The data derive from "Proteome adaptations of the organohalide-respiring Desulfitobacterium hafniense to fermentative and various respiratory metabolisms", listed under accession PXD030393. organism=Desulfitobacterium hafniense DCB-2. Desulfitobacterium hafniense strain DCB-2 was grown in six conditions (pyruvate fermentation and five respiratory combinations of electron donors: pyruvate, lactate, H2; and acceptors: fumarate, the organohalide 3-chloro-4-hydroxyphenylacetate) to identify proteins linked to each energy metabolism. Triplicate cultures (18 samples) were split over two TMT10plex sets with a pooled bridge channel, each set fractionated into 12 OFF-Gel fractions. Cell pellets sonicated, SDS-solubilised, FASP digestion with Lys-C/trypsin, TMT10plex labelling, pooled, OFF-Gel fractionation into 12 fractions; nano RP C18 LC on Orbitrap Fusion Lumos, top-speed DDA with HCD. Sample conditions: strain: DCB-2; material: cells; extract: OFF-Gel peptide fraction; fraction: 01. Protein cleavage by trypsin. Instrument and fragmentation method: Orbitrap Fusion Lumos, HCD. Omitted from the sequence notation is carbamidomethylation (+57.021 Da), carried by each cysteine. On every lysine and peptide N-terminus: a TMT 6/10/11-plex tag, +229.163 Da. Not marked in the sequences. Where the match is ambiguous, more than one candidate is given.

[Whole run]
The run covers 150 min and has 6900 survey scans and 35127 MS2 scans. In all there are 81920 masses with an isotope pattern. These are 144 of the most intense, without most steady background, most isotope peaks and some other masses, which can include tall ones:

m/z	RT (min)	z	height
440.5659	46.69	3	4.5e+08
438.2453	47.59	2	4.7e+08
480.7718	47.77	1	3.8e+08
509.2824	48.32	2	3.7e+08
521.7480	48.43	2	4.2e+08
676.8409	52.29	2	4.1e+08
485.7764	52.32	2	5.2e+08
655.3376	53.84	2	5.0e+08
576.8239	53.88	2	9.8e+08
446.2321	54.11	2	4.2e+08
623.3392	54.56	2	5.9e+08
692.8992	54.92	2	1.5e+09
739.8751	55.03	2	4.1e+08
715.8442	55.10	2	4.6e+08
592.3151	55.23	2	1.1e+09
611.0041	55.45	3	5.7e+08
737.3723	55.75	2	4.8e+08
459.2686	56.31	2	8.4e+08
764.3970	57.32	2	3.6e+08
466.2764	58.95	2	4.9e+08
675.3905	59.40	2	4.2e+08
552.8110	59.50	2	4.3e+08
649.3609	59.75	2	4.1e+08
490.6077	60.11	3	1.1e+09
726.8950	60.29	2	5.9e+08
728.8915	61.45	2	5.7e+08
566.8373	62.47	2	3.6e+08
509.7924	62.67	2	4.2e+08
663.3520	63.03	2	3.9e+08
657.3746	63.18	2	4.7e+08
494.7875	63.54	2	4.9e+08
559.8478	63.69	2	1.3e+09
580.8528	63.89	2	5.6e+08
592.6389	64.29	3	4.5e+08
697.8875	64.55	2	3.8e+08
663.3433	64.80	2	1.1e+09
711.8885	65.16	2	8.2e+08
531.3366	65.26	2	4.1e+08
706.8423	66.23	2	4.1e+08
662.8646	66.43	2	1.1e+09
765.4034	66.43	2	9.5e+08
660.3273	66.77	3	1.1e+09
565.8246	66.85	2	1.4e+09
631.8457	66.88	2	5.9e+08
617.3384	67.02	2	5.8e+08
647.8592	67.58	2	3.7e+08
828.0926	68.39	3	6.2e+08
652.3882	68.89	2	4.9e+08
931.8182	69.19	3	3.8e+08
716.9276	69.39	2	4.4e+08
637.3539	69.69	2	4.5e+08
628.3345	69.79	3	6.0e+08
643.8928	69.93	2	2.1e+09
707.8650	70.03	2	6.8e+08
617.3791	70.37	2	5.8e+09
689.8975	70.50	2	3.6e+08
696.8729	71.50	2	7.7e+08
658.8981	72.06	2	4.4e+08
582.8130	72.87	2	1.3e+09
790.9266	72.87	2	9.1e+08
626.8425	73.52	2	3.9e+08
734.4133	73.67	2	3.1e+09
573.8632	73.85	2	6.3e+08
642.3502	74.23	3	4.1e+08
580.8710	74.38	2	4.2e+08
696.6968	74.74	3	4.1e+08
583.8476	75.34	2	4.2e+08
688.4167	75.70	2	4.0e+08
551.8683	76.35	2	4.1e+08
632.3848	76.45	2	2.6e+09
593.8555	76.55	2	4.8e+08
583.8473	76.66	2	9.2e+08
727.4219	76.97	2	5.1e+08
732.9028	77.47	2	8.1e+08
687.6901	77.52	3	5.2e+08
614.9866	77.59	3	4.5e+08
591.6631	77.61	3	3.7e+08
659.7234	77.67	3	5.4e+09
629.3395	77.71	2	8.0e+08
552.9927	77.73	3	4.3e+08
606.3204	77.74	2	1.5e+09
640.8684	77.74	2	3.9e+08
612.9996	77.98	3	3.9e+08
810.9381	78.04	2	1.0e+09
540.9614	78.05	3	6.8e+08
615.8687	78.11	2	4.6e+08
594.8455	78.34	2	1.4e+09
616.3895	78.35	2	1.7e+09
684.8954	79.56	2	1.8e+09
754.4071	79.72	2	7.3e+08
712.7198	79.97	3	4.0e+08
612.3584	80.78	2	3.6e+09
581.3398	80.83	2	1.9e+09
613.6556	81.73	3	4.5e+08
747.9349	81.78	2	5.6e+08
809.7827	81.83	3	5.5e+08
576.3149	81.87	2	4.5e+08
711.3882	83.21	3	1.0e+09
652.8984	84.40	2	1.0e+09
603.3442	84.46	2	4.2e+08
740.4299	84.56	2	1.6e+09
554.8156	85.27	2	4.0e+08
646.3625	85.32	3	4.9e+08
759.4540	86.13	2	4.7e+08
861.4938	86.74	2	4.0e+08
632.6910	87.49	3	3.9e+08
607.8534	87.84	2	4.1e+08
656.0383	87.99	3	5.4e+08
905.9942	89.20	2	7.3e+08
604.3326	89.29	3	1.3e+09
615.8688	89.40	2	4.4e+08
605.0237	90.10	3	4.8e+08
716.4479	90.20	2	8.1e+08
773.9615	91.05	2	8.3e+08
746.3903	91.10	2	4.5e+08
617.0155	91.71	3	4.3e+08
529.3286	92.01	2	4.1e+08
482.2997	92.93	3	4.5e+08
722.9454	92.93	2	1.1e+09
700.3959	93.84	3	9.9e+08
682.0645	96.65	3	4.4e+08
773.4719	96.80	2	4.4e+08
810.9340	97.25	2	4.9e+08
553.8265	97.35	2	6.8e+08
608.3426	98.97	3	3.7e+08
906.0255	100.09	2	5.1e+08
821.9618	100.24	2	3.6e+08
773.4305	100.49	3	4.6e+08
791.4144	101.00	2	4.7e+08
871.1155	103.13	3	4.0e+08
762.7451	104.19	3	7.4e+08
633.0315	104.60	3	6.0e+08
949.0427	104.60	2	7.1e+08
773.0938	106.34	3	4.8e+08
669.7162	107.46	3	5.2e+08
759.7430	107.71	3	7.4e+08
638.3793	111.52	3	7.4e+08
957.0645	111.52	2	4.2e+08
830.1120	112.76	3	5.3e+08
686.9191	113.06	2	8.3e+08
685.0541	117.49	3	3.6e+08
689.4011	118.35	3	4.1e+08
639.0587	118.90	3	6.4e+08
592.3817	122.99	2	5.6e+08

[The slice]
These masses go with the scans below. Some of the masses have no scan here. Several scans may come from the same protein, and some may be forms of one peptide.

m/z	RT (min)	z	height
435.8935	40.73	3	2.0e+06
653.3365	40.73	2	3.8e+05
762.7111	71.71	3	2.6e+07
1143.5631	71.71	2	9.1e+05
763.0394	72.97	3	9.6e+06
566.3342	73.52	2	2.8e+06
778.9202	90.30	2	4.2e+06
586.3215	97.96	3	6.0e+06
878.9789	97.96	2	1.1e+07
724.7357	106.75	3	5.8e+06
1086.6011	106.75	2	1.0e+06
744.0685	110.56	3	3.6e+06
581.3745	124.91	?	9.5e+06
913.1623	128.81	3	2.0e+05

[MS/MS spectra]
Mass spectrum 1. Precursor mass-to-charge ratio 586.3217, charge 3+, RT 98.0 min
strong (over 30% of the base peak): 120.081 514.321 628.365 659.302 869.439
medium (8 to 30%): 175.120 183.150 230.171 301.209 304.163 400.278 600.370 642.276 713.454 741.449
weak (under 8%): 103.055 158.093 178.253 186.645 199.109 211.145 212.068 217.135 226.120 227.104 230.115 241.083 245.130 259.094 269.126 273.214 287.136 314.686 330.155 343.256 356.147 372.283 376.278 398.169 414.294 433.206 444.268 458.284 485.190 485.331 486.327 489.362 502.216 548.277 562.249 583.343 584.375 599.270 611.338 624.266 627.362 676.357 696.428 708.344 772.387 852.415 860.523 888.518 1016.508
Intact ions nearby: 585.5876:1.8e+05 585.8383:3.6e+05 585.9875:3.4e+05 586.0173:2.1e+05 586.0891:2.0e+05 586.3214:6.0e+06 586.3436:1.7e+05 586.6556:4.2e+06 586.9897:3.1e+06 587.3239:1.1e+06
Likeliest peptide: AVNNLFPLPEEER - secure
From: DNA topoisomerase (ATP-hydrolyzing) (Dhaf_2677, B8FW91)
Fragment ions: 120.081 is imm F | 158.093 is y1-NH3 | 175.120 is y1 | 183.150 is internal PL-CO | 199.109 is internal PE-CO | 211.145 is internal PL | 217.135 is internal FP-CO | 227.104 is internal PE | 230.171 is whole tag | 241.083 is internal EE-H2O | 245.130 is internal FP | 259.094 is internal EE | 273.214 is a1 | 287.136 is y2-NH3 | 301.209 is b1 | 304.163 is y2 | 330.155 is y5++ | 356.147 is internal PEE | 372.283 is a2 | 400.278 is b2 | 433.206 is y3 | 485.190 is internal PEEE | 486.327 is a3 | 514.321 is b3 | 562.249 is y4 | 600.370 is a4 | 611.338 is b4-NH3 | 628.365 is b4 | 642.276 is y5-NH3 | 659.302 is y5 | 713.454 is a5 | 741.449 is b5 | 772.387 is y6 | 852.415 is y7-NH3 | 860.523 is a6 | 869.439 is y7 | 888.518 is b6 | 1016.508 is y8

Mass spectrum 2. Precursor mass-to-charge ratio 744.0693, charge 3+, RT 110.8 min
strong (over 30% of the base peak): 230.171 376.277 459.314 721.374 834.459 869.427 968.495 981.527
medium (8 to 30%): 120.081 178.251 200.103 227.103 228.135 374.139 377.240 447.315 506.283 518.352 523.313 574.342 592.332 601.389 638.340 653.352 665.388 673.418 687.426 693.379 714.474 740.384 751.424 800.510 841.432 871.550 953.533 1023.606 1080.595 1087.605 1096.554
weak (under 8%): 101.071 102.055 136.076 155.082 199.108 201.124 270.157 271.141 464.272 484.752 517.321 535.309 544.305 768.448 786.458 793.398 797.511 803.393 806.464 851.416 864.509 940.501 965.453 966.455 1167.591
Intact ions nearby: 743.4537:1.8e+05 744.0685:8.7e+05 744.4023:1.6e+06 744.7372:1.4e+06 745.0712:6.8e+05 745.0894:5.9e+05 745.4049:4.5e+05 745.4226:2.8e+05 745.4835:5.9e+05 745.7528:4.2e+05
Likeliest peptide: FEFSEVQAQAILDM[+15.9949]K - secure
From: DNA topoisomerase (ATP-hydrolyzing) (Dhaf_2677, B8FW91)
Fragment ions: 101.071 is imm Q | 102.055 is imm E | 120.081 is imm F | 230.171 is whole tag | 271.141 is internal AQA | 376.277 is y1 | 377.240 is b1 | 459.314 is y2-CH4SO | 506.283 is b2 | 523.313 is y2 | 574.342 is y3-CH4SO | 638.340 is y3 | 653.352 is b3 | 687.426 is y4-CH4SO | 740.384 is b4 | 751.424 is y4 | 800.510 is y5-CH4SO | 841.432 is a5 | 851.416 is b5-H2O | 864.509 is y5 | 869.427 is b5 | 871.550 is y6-CH4SO | 940.501 is a6 | 968.495 is b6 | 1096.554 is b7 | 1167.591 is b8

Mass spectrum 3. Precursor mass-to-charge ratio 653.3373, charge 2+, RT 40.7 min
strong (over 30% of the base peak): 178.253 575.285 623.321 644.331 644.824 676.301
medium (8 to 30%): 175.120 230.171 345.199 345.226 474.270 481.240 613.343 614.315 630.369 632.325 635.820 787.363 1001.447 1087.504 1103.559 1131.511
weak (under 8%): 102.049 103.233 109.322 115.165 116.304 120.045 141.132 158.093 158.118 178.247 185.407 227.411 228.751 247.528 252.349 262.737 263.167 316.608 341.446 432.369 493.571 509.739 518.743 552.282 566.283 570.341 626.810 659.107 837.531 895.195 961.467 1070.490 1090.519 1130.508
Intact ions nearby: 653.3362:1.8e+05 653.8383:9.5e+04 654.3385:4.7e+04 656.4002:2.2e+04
Likeliest peptide: DESDREGIR - secure
From: DNA topoisomerase (ATP-hydrolyzing) (Dhaf_2677, B8FW91)
Fragment ions: 158.093 is y1-NH3 | 175.120 is y1 | 230.171 is whole tag | 345.199 is b1 | 345.226 is y3 | 474.270 is y4 | 481.240 is y8++ | 509.739 is b7++ | 566.283 is b8++ | 613.343 is y5-NH3 | 630.369 is y5 | 644.331 is parent-H2O++ | 644.824 is parent-NH3++ | 676.301 is b4 | 961.467 is y8 | 1001.447 is b7-NH3

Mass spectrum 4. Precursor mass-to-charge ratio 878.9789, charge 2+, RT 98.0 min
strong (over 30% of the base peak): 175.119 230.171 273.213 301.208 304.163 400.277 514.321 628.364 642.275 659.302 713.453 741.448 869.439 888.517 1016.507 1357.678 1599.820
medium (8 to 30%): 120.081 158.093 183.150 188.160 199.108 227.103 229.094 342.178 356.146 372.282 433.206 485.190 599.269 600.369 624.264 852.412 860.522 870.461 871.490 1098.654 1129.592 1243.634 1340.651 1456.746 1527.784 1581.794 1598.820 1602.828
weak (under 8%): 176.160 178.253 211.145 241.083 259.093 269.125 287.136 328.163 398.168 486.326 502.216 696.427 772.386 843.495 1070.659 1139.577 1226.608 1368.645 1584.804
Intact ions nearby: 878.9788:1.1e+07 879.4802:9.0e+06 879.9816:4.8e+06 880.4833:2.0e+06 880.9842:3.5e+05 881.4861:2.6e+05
Same neutral mass as scan 1, in a different charge state and at about the same time. Shared peaks include that scan's b6, y1, y2, y3, y5, y6, y7 and y8.
Likeliest peptide: AVNNLFPLPEEER - secure
From: DNA topoisomerase (ATP-hydrolyzing) (Dhaf_2677, B8FW91)
Fragment ions: 120.081 is imm F | 158.093 is y1-NH3 | 175.119 is y1 | 183.150 is internal PL-CO | 199.108 is internal PE-CO | 211.145 is internal PL | 227.103 is internal PE | 229.094 is internal NN | 230.171 is whole tag | 241.083 is internal EE-H2O | 259.093 is internal EE | 273.213 is a1 | 287.136 is y2-NH3 | 301.208 is b1 | 304.163 is y2 | 328.163 is internal VNN | 342.178 is internal NNL | 356.146 is internal PEE | 372.282 is a2 | 400.277 is b2 | 433.206 is y3 | 485.190 is internal PEEE | 486.326 is a3 | 514.321 is b3 | 600.369 is a4 | 628.364 is b4 | 642.275 is y5-NH3 | 659.302 is y5 | 713.453 is a5 | 741.448 is b5 | 772.386 is y6 | 852.412 is y7-NH3 | 860.522 is a6 | 869.439 is y7 | 870.461 is parent-NH3++ | 871.490 is b6-NH3 | 888.517 is b6 | 1016.507 is y8 | 1070.659 is a8 | 1098.654 is b8 | 1129.592 is y9 | 1226.608 is y10-NH3 | 1243.634 is y10 | 1340.651 is y11-NH3 | 1357.678 is y11 | 1456.746 is y12

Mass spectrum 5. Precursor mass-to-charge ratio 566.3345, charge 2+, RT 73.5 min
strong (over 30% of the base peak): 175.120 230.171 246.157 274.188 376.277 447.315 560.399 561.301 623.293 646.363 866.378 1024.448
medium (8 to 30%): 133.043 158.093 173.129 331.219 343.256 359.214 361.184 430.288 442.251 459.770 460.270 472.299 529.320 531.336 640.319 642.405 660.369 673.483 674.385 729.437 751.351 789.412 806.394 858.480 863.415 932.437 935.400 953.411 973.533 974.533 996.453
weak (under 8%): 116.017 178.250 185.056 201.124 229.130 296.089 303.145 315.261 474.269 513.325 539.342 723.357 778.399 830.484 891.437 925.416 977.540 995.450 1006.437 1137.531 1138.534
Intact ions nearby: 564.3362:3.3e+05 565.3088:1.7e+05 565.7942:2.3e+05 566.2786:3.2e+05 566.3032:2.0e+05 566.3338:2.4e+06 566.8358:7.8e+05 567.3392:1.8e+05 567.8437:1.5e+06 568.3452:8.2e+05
Likeliest peptide: IEGISEVR - probable
From: DNA topoisomerase (ATP-hydrolyzing) (Dhaf_2677, B8FW91)
Fragment ions: 158.093 is y1-NH3 | 175.120 is y1 | 230.171 is whole tag | 274.188 is y2 | 315.261 is a1 | 343.256 is b1 | 472.299 is b2 | 529.320 is b3 | 642.405 is b4 | 660.369 is y6 | 729.437 is b5 | 789.412 is y7 | 830.484 is a6 | 858.480 is b6

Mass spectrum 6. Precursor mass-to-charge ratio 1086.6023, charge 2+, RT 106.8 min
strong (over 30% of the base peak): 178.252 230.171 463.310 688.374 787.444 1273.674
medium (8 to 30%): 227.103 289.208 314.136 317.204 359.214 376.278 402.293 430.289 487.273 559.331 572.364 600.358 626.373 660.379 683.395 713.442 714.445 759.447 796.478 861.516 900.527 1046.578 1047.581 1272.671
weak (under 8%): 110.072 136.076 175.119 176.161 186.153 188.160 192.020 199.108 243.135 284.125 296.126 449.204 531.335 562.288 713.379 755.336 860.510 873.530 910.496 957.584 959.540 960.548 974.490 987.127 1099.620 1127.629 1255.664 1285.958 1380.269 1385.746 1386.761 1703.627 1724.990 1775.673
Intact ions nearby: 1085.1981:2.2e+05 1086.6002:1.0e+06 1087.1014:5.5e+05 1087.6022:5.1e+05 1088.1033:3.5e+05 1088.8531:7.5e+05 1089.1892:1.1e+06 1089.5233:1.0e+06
Likeliest peptide: SLEEVLPESYLGYSK - secure
From: DNA topoisomerase (ATP-hydrolyzing) (Dhaf_2677, B8FW91)
Fragment ions: 136.076 is imm Y | 199.108 is internal PE-CO | 227.103 is internal PE | 230.171 is whole tag | 243.135 is internal LE | 289.208 is a1 | 296.126 is internal PES-H2O | 314.136 is internal PES | 317.204 is b1 | 376.278 is y1 | 402.293 is a2 | 430.289 is b2 | 463.310 is y2 | 531.335 is a3 | 559.331 is b3 | 626.373 is y3 | 660.379 is a4 | 683.395 is y4 | 688.374 is b4 | 759.447 is a5 | 787.444 is b5 | 796.478 is y5 | 900.527 is b6 | 959.540 is y6 | 960.548 is y6 M+1 | 1046.578 is y7 | 1047.581 is y7 M+1 | 1272.671 is y9 | 1273.674 is y9 M+1 | 1385.746 is y10 | 1386.761 is y10 M+1

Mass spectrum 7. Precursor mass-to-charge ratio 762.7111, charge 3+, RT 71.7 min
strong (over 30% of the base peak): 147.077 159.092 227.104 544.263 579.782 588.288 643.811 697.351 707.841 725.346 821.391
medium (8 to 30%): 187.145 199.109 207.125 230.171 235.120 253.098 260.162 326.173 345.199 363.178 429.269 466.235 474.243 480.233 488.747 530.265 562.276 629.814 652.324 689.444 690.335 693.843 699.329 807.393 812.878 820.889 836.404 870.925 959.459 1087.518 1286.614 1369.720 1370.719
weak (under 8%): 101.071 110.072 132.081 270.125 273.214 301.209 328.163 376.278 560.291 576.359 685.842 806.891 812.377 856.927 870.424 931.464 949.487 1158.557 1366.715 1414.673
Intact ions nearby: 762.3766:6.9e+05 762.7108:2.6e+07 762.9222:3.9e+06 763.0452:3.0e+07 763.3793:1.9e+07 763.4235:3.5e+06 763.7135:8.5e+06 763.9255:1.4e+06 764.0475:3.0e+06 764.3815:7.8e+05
Likeliest peptide: DENHPHQAQQPEVWTIQ - secure
From: Large ribosomal subunit protein uL13 (rplM, B8FW04)
Fragment ions: 101.071 is imm Q | 110.072 is imm H | 147.077 is y1 | 159.092 is imm W | 199.109 is internal PE-CO | 207.125 is internal HP-CO | 227.104 is internal PE | 230.171 is whole tag | 235.120 is internal HP | 260.162 is y2 | 326.173 is internal PEV | 328.163 is internal QAQ | 345.199 is b1 | 363.178 is b4++ | 474.243 is b2 | 480.233 is b6++ | 530.265 is y4-NH3 | 544.263 is b7++ | 560.291 is a3 | 562.276 is internal PHQAQ | 579.782 is b8++ | 588.288 is b3 | 643.811 is b9++ | 690.335 is internal PHQAQQ | 697.351 is a4 | 699.329 is b10-NH3++ | 707.841 is b10++ | 725.346 is b4 | 812.377 is b12-NH3++ | 812.878 is b12-NH3++ M+1 | 820.889 is b12++ | 821.391 is b12++ M+1 | 870.424 is b13++ | 870.925 is b13++ M+1 | 931.464 is a6 | 959.459 is b6 | 1087.518 is b7 | 1158.557 is b8 | 1286.614 is b9 | 1414.673 is b10

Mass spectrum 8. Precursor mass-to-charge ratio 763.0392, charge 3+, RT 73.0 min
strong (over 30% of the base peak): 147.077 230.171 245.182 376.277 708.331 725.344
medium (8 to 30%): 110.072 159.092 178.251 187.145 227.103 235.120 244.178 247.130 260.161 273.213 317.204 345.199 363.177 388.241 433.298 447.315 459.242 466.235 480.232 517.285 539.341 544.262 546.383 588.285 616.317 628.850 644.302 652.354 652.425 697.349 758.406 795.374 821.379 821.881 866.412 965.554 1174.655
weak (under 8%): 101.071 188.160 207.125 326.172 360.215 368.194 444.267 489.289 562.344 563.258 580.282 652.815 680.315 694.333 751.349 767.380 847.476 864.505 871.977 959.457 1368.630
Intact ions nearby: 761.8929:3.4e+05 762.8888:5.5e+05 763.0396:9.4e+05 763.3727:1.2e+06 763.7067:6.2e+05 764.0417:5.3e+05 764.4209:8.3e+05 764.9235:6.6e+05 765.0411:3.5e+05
Against scan 7, the neutral mass is about 0.98 Da heavier. Recurring here: that scan's b3, b4, b4++, b6, b6++, b7++, y1 and y2. Moved by the same mass, divided by the ion's charge: that scan's b9++ to 644.302, b10++ to 708.331, b12++ to 821.379.
Likeliest peptide: DENHPHQAQ[+0.9840]QPEVWTIQ - favoured or DENHPHQ[+0.9840]AQQPEVWTIQ - outside chance
From: Large ribosomal subunit protein uL13 (rplM, B8FW04)
Fragment ions (top candidate): 101.071 is imm Q | 110.072 is imm H | 147.077 is y1 | 159.092 is imm W | 230.171 is whole tag | 260.161 is y2 | 317.204 is a1 | 326.172 is internal PEV | 345.199 is b1 | 363.177 is b4++ | 480.232 is b6++ | 544.262 is b7++ | 563.258 is internal PHQAQ[+0.9840] | 588.285 is b3 | 644.302 is b9++ | 697.349 is a4 | 708.331 is b10++ | 725.344 is b4 | 821.379 is b12++ | 821.881 is b12++ M+1 | 959.457 is b6

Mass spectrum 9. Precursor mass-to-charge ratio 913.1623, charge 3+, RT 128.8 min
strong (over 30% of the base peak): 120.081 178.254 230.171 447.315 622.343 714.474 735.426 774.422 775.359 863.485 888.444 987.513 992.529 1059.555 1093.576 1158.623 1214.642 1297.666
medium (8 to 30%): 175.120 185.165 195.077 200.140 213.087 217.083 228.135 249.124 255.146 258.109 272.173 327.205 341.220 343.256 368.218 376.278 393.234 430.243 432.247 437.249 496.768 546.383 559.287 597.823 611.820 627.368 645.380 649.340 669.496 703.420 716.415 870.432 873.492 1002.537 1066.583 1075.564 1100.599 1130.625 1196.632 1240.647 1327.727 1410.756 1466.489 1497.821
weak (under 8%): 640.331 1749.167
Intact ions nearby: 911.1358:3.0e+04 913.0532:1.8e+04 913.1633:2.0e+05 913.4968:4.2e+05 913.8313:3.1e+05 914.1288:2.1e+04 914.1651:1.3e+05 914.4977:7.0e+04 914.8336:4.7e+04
Likeliest peptide: YTQLQETFGIINLVISEEGTPR - secure
From: DNA topoisomerase (ATP-hydrolyzing) (Dhaf_2677, B8FW91)
Fragment ions: 120.081 is imm F | 175.120 is y1 | 200.140 is internal IN-CO | 217.083 is internal SE | 228.135 is internal IN | 230.171 is whole tag | 249.124 is internal TF | 255.146 is y2-NH3 | 258.109 is internal QE | 272.173 is y2 | 327.205 is internal NLV | 341.220 is internal IIN | 393.234 is b1 | 430.243 is y4 | 559.287 is y5 | 622.343 is b3 | 735.426 is b4 | 775.359 is y7 | 863.485 is b5 | 870.432 is y8-H2O | 888.444 is y8 | 987.513 is y9 | 992.529 is b6 | 1075.564 is b7-H2O | 1093.576 is b7 | 1100.599 is y10 | 1196.632 is y11-H2O | 1214.642 is y11 | 1240.647 is b8 | 1297.666 is b9 | 1327.727 is y12 | 1410.756 is b10 | 1497.821 is y14

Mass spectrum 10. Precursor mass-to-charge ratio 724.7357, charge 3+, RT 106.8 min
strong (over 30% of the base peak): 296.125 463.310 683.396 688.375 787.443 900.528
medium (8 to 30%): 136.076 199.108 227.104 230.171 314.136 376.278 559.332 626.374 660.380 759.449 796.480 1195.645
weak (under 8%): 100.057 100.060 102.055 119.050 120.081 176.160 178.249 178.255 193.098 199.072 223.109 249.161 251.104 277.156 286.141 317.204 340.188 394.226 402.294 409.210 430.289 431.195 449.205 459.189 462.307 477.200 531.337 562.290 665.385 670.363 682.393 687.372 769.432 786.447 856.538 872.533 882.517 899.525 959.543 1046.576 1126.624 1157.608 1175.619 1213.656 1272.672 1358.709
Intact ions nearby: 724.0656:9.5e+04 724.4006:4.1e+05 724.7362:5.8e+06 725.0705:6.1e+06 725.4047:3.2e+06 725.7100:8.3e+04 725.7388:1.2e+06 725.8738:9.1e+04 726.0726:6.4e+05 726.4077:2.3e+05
The same neutral mass as scan 6, in a different charge state and at about the same time. Shared peaks include scan 6's y1, y2, y3, y4, y5, y6, y7 and y9.
Likeliest peptide: SLEEVLPESYLGYSK - secure
From: DNA topoisomerase (ATP-hydrolyzing) (Dhaf_2677, B8FW91)
Fragment ions: 102.055 is imm E | 136.076 is imm Y | 199.108 is internal PE-CO | 223.109 is internal SY-CO | 227.104 is internal PE | 230.171 is whole tag | 249.161 is internal YL-CO | 251.104 is internal SY | 277.156 is internal YL | 296.125 is internal PES-H2O | 314.136 is internal PES | 317.204 is b1 | 340.188 is internal LPE | 376.278 is y1 | 402.294 is a2 | 430.289 is b2 | 463.310 is y2 | 477.200 is internal PESY | 531.337 is a3 | 559.332 is b3 | 626.374 is y3 | 660.380 is a4 | 665.385 is y4-H2O | 670.363 is b4-H2O | 683.396 is y4 | 688.375 is b4 | 759.449 is a5 | 769.432 is b5-H2O | 787.443 is b5 | 796.480 is y5 | 872.533 is a6 | 882.517 is b6-H2O | 900.528 is b6 | 959.543 is y6 | 1046.576 is y7 | 1126.624 is b8 | 1157.608 is y8-H2O | 1175.619 is y8 | 1195.645 is b9-H2O | 1213.656 is b9 | 1272.672 is y9 | 1358.709 is b10-H2O

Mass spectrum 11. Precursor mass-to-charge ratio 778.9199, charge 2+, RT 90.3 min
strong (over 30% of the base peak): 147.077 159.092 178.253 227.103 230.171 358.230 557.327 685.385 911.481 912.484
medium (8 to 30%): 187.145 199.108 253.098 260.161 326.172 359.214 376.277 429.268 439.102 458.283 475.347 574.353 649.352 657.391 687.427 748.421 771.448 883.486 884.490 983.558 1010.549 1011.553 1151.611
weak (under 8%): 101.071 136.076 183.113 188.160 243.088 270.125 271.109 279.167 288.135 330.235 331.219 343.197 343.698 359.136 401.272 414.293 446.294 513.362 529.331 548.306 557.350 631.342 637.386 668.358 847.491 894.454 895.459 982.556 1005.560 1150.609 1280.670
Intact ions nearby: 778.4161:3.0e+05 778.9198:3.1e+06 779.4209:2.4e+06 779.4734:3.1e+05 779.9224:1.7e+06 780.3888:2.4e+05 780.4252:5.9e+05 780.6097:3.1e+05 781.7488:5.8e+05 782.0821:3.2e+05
Against scan 7, this peptide measures about 729.29 Da lighter. Shared peaks include scan 7's y1 and y2. Shifted by that mass: scan 7's b7 to 358.230 (b1 here), b8 to 429.268 (b2 here), b9 to 557.327 (b3 here), b10 to 685.385 (b4 here).
Likeliest peptide: QAQQPEVWTIQ - secure
From: Large ribosomal subunit protein uL13 (rplM, B8FW04)
Fragment ions: 101.071 is imm Q | 147.077 is y1 | 159.092 is imm W | 199.108 is internal PE-CO | 227.103 is internal PE | 230.171 is whole tag | 260.161 is y2 | 270.125 is internal WT-H2O | 288.135 is internal WT | 326.172 is internal PEV | 330.235 is a1 | 343.197 is y3-H2O | 358.230 is b1 | 401.272 is a2 | 429.268 is b2 | 529.331 is a3 | 557.327 is b3 | 657.391 is a4 | 668.358 is b4-NH3 | 685.385 is b4 | 883.486 is a6 | 894.454 is b6-NH3 | 911.481 is b6 | 982.556 is a7 | 1010.549 is b7

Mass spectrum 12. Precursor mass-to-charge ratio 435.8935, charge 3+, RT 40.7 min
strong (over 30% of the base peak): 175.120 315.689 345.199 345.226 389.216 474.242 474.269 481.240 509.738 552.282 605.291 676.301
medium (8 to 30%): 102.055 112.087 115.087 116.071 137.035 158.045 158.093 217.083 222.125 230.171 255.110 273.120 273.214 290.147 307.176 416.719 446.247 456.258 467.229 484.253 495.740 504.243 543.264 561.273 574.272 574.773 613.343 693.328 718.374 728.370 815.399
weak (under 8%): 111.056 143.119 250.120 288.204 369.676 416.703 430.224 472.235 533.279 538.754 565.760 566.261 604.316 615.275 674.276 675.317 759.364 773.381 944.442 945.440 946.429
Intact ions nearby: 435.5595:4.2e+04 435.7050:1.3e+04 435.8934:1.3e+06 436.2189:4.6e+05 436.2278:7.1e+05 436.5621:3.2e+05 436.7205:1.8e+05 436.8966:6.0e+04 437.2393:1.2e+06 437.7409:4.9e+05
The same neutral mass as scan 3, at another charge and at about the same time. The peaks in common include scan 3's b1, b4, b7++, y1, y3, y4 and y8++.
Likeliest peptide: DESDREGIR - secure
From: DNA topoisomerase (ATP-hydrolyzing) (Dhaf_2677, B8FW91)
Fragment ions: 102.055 is imm E | 112.087 is imm R-NH3 | 158.093 is y1-NH3 | 175.120 is y1 | 217.083 is internal ES | 230.171 is whole tag | 288.204 is y2 | 307.176 is y5-NH3++ | 315.689 is y5++ | 345.199 is b1 | 345.226 is y3 | 416.703 is b5++ | 416.719 is y7++ | 446.247 is a2 | 456.258 is y4-H2O | 472.235 is y8-H2O++ | 474.242 is b2 | 474.269 is y4 | 481.240 is y8++ | 509.738 is b7++ | 533.279 is a3 | 543.264 is b3-H2O | 561.273 is b3 | 613.343 is y5-NH3 | 676.301 is b4 | 728.370 is y6-NH3 | 815.399 is y7-NH3 | 944.442 is y8-NH3 | 945.440 is y8-NH3 M+1

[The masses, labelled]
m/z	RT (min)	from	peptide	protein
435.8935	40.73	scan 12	DESDREGIR	DNA topoisomerase (ATP-hydrolyzing) (B8FW91)
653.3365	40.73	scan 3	DESDREGIR	DNA topoisomerase (ATP-hydrolyzing) (B8FW91)
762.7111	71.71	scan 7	DENHPHQAQQPEVWTIQ	rplM
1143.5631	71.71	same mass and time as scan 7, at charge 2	DENHPHQAQQPEVWTIQ	rplM
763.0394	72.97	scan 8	DENHPHQAQ[+0.9840]QPEVWTIQ (site uncertain)	rplM
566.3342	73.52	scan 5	IEGISEVR	DNA topoisomerase (ATP-hydrolyzing) (B8FW91)
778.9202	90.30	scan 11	QAQQPEVWTIQ	rplM
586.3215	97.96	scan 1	AVNNLFPLPEEER	DNA topoisomerase (ATP-hydrolyzing) (B8FW91)
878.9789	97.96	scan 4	AVNNLFPLPEEER	DNA topoisomerase (ATP-hydrolyzing) (B8FW91)
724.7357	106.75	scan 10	SLEEVLPESYLGYSK	DNA topoisomerase (ATP-hydrolyzing) (B8FW91)
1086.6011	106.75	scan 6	SLEEVLPESYLGYSK	DNA topoisomerase (ATP-hydrolyzing) (B8FW91)
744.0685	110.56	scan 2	FEFSEVQAQAILDM[+15.9949]K	DNA topoisomerase (ATP-hydrolyzing) (B8FW91)
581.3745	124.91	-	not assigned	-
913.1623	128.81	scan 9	YTQLQETFGIINLVISEEGTPR	DNA topoisomerase (ATP-hydrolyzing) (B8FW91)

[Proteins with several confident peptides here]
- Scans 1, 2, 3, 4, 5, 6, 9, 10 and 12: 6 peptides of DNA topoisomerase (ATP-hydrolyzing) (Dhaf_2677, B8FW91). These scans cover residues 12-26, 285-301, 322-343, 414-428 and 583-595 of its 808 residues.
- Scans 7, 8 and 11: 2 peptides of Large ribosomal subunit protein uL13 (rplM, B8FW04). These scans cover residues 127-143 of its 143 residues.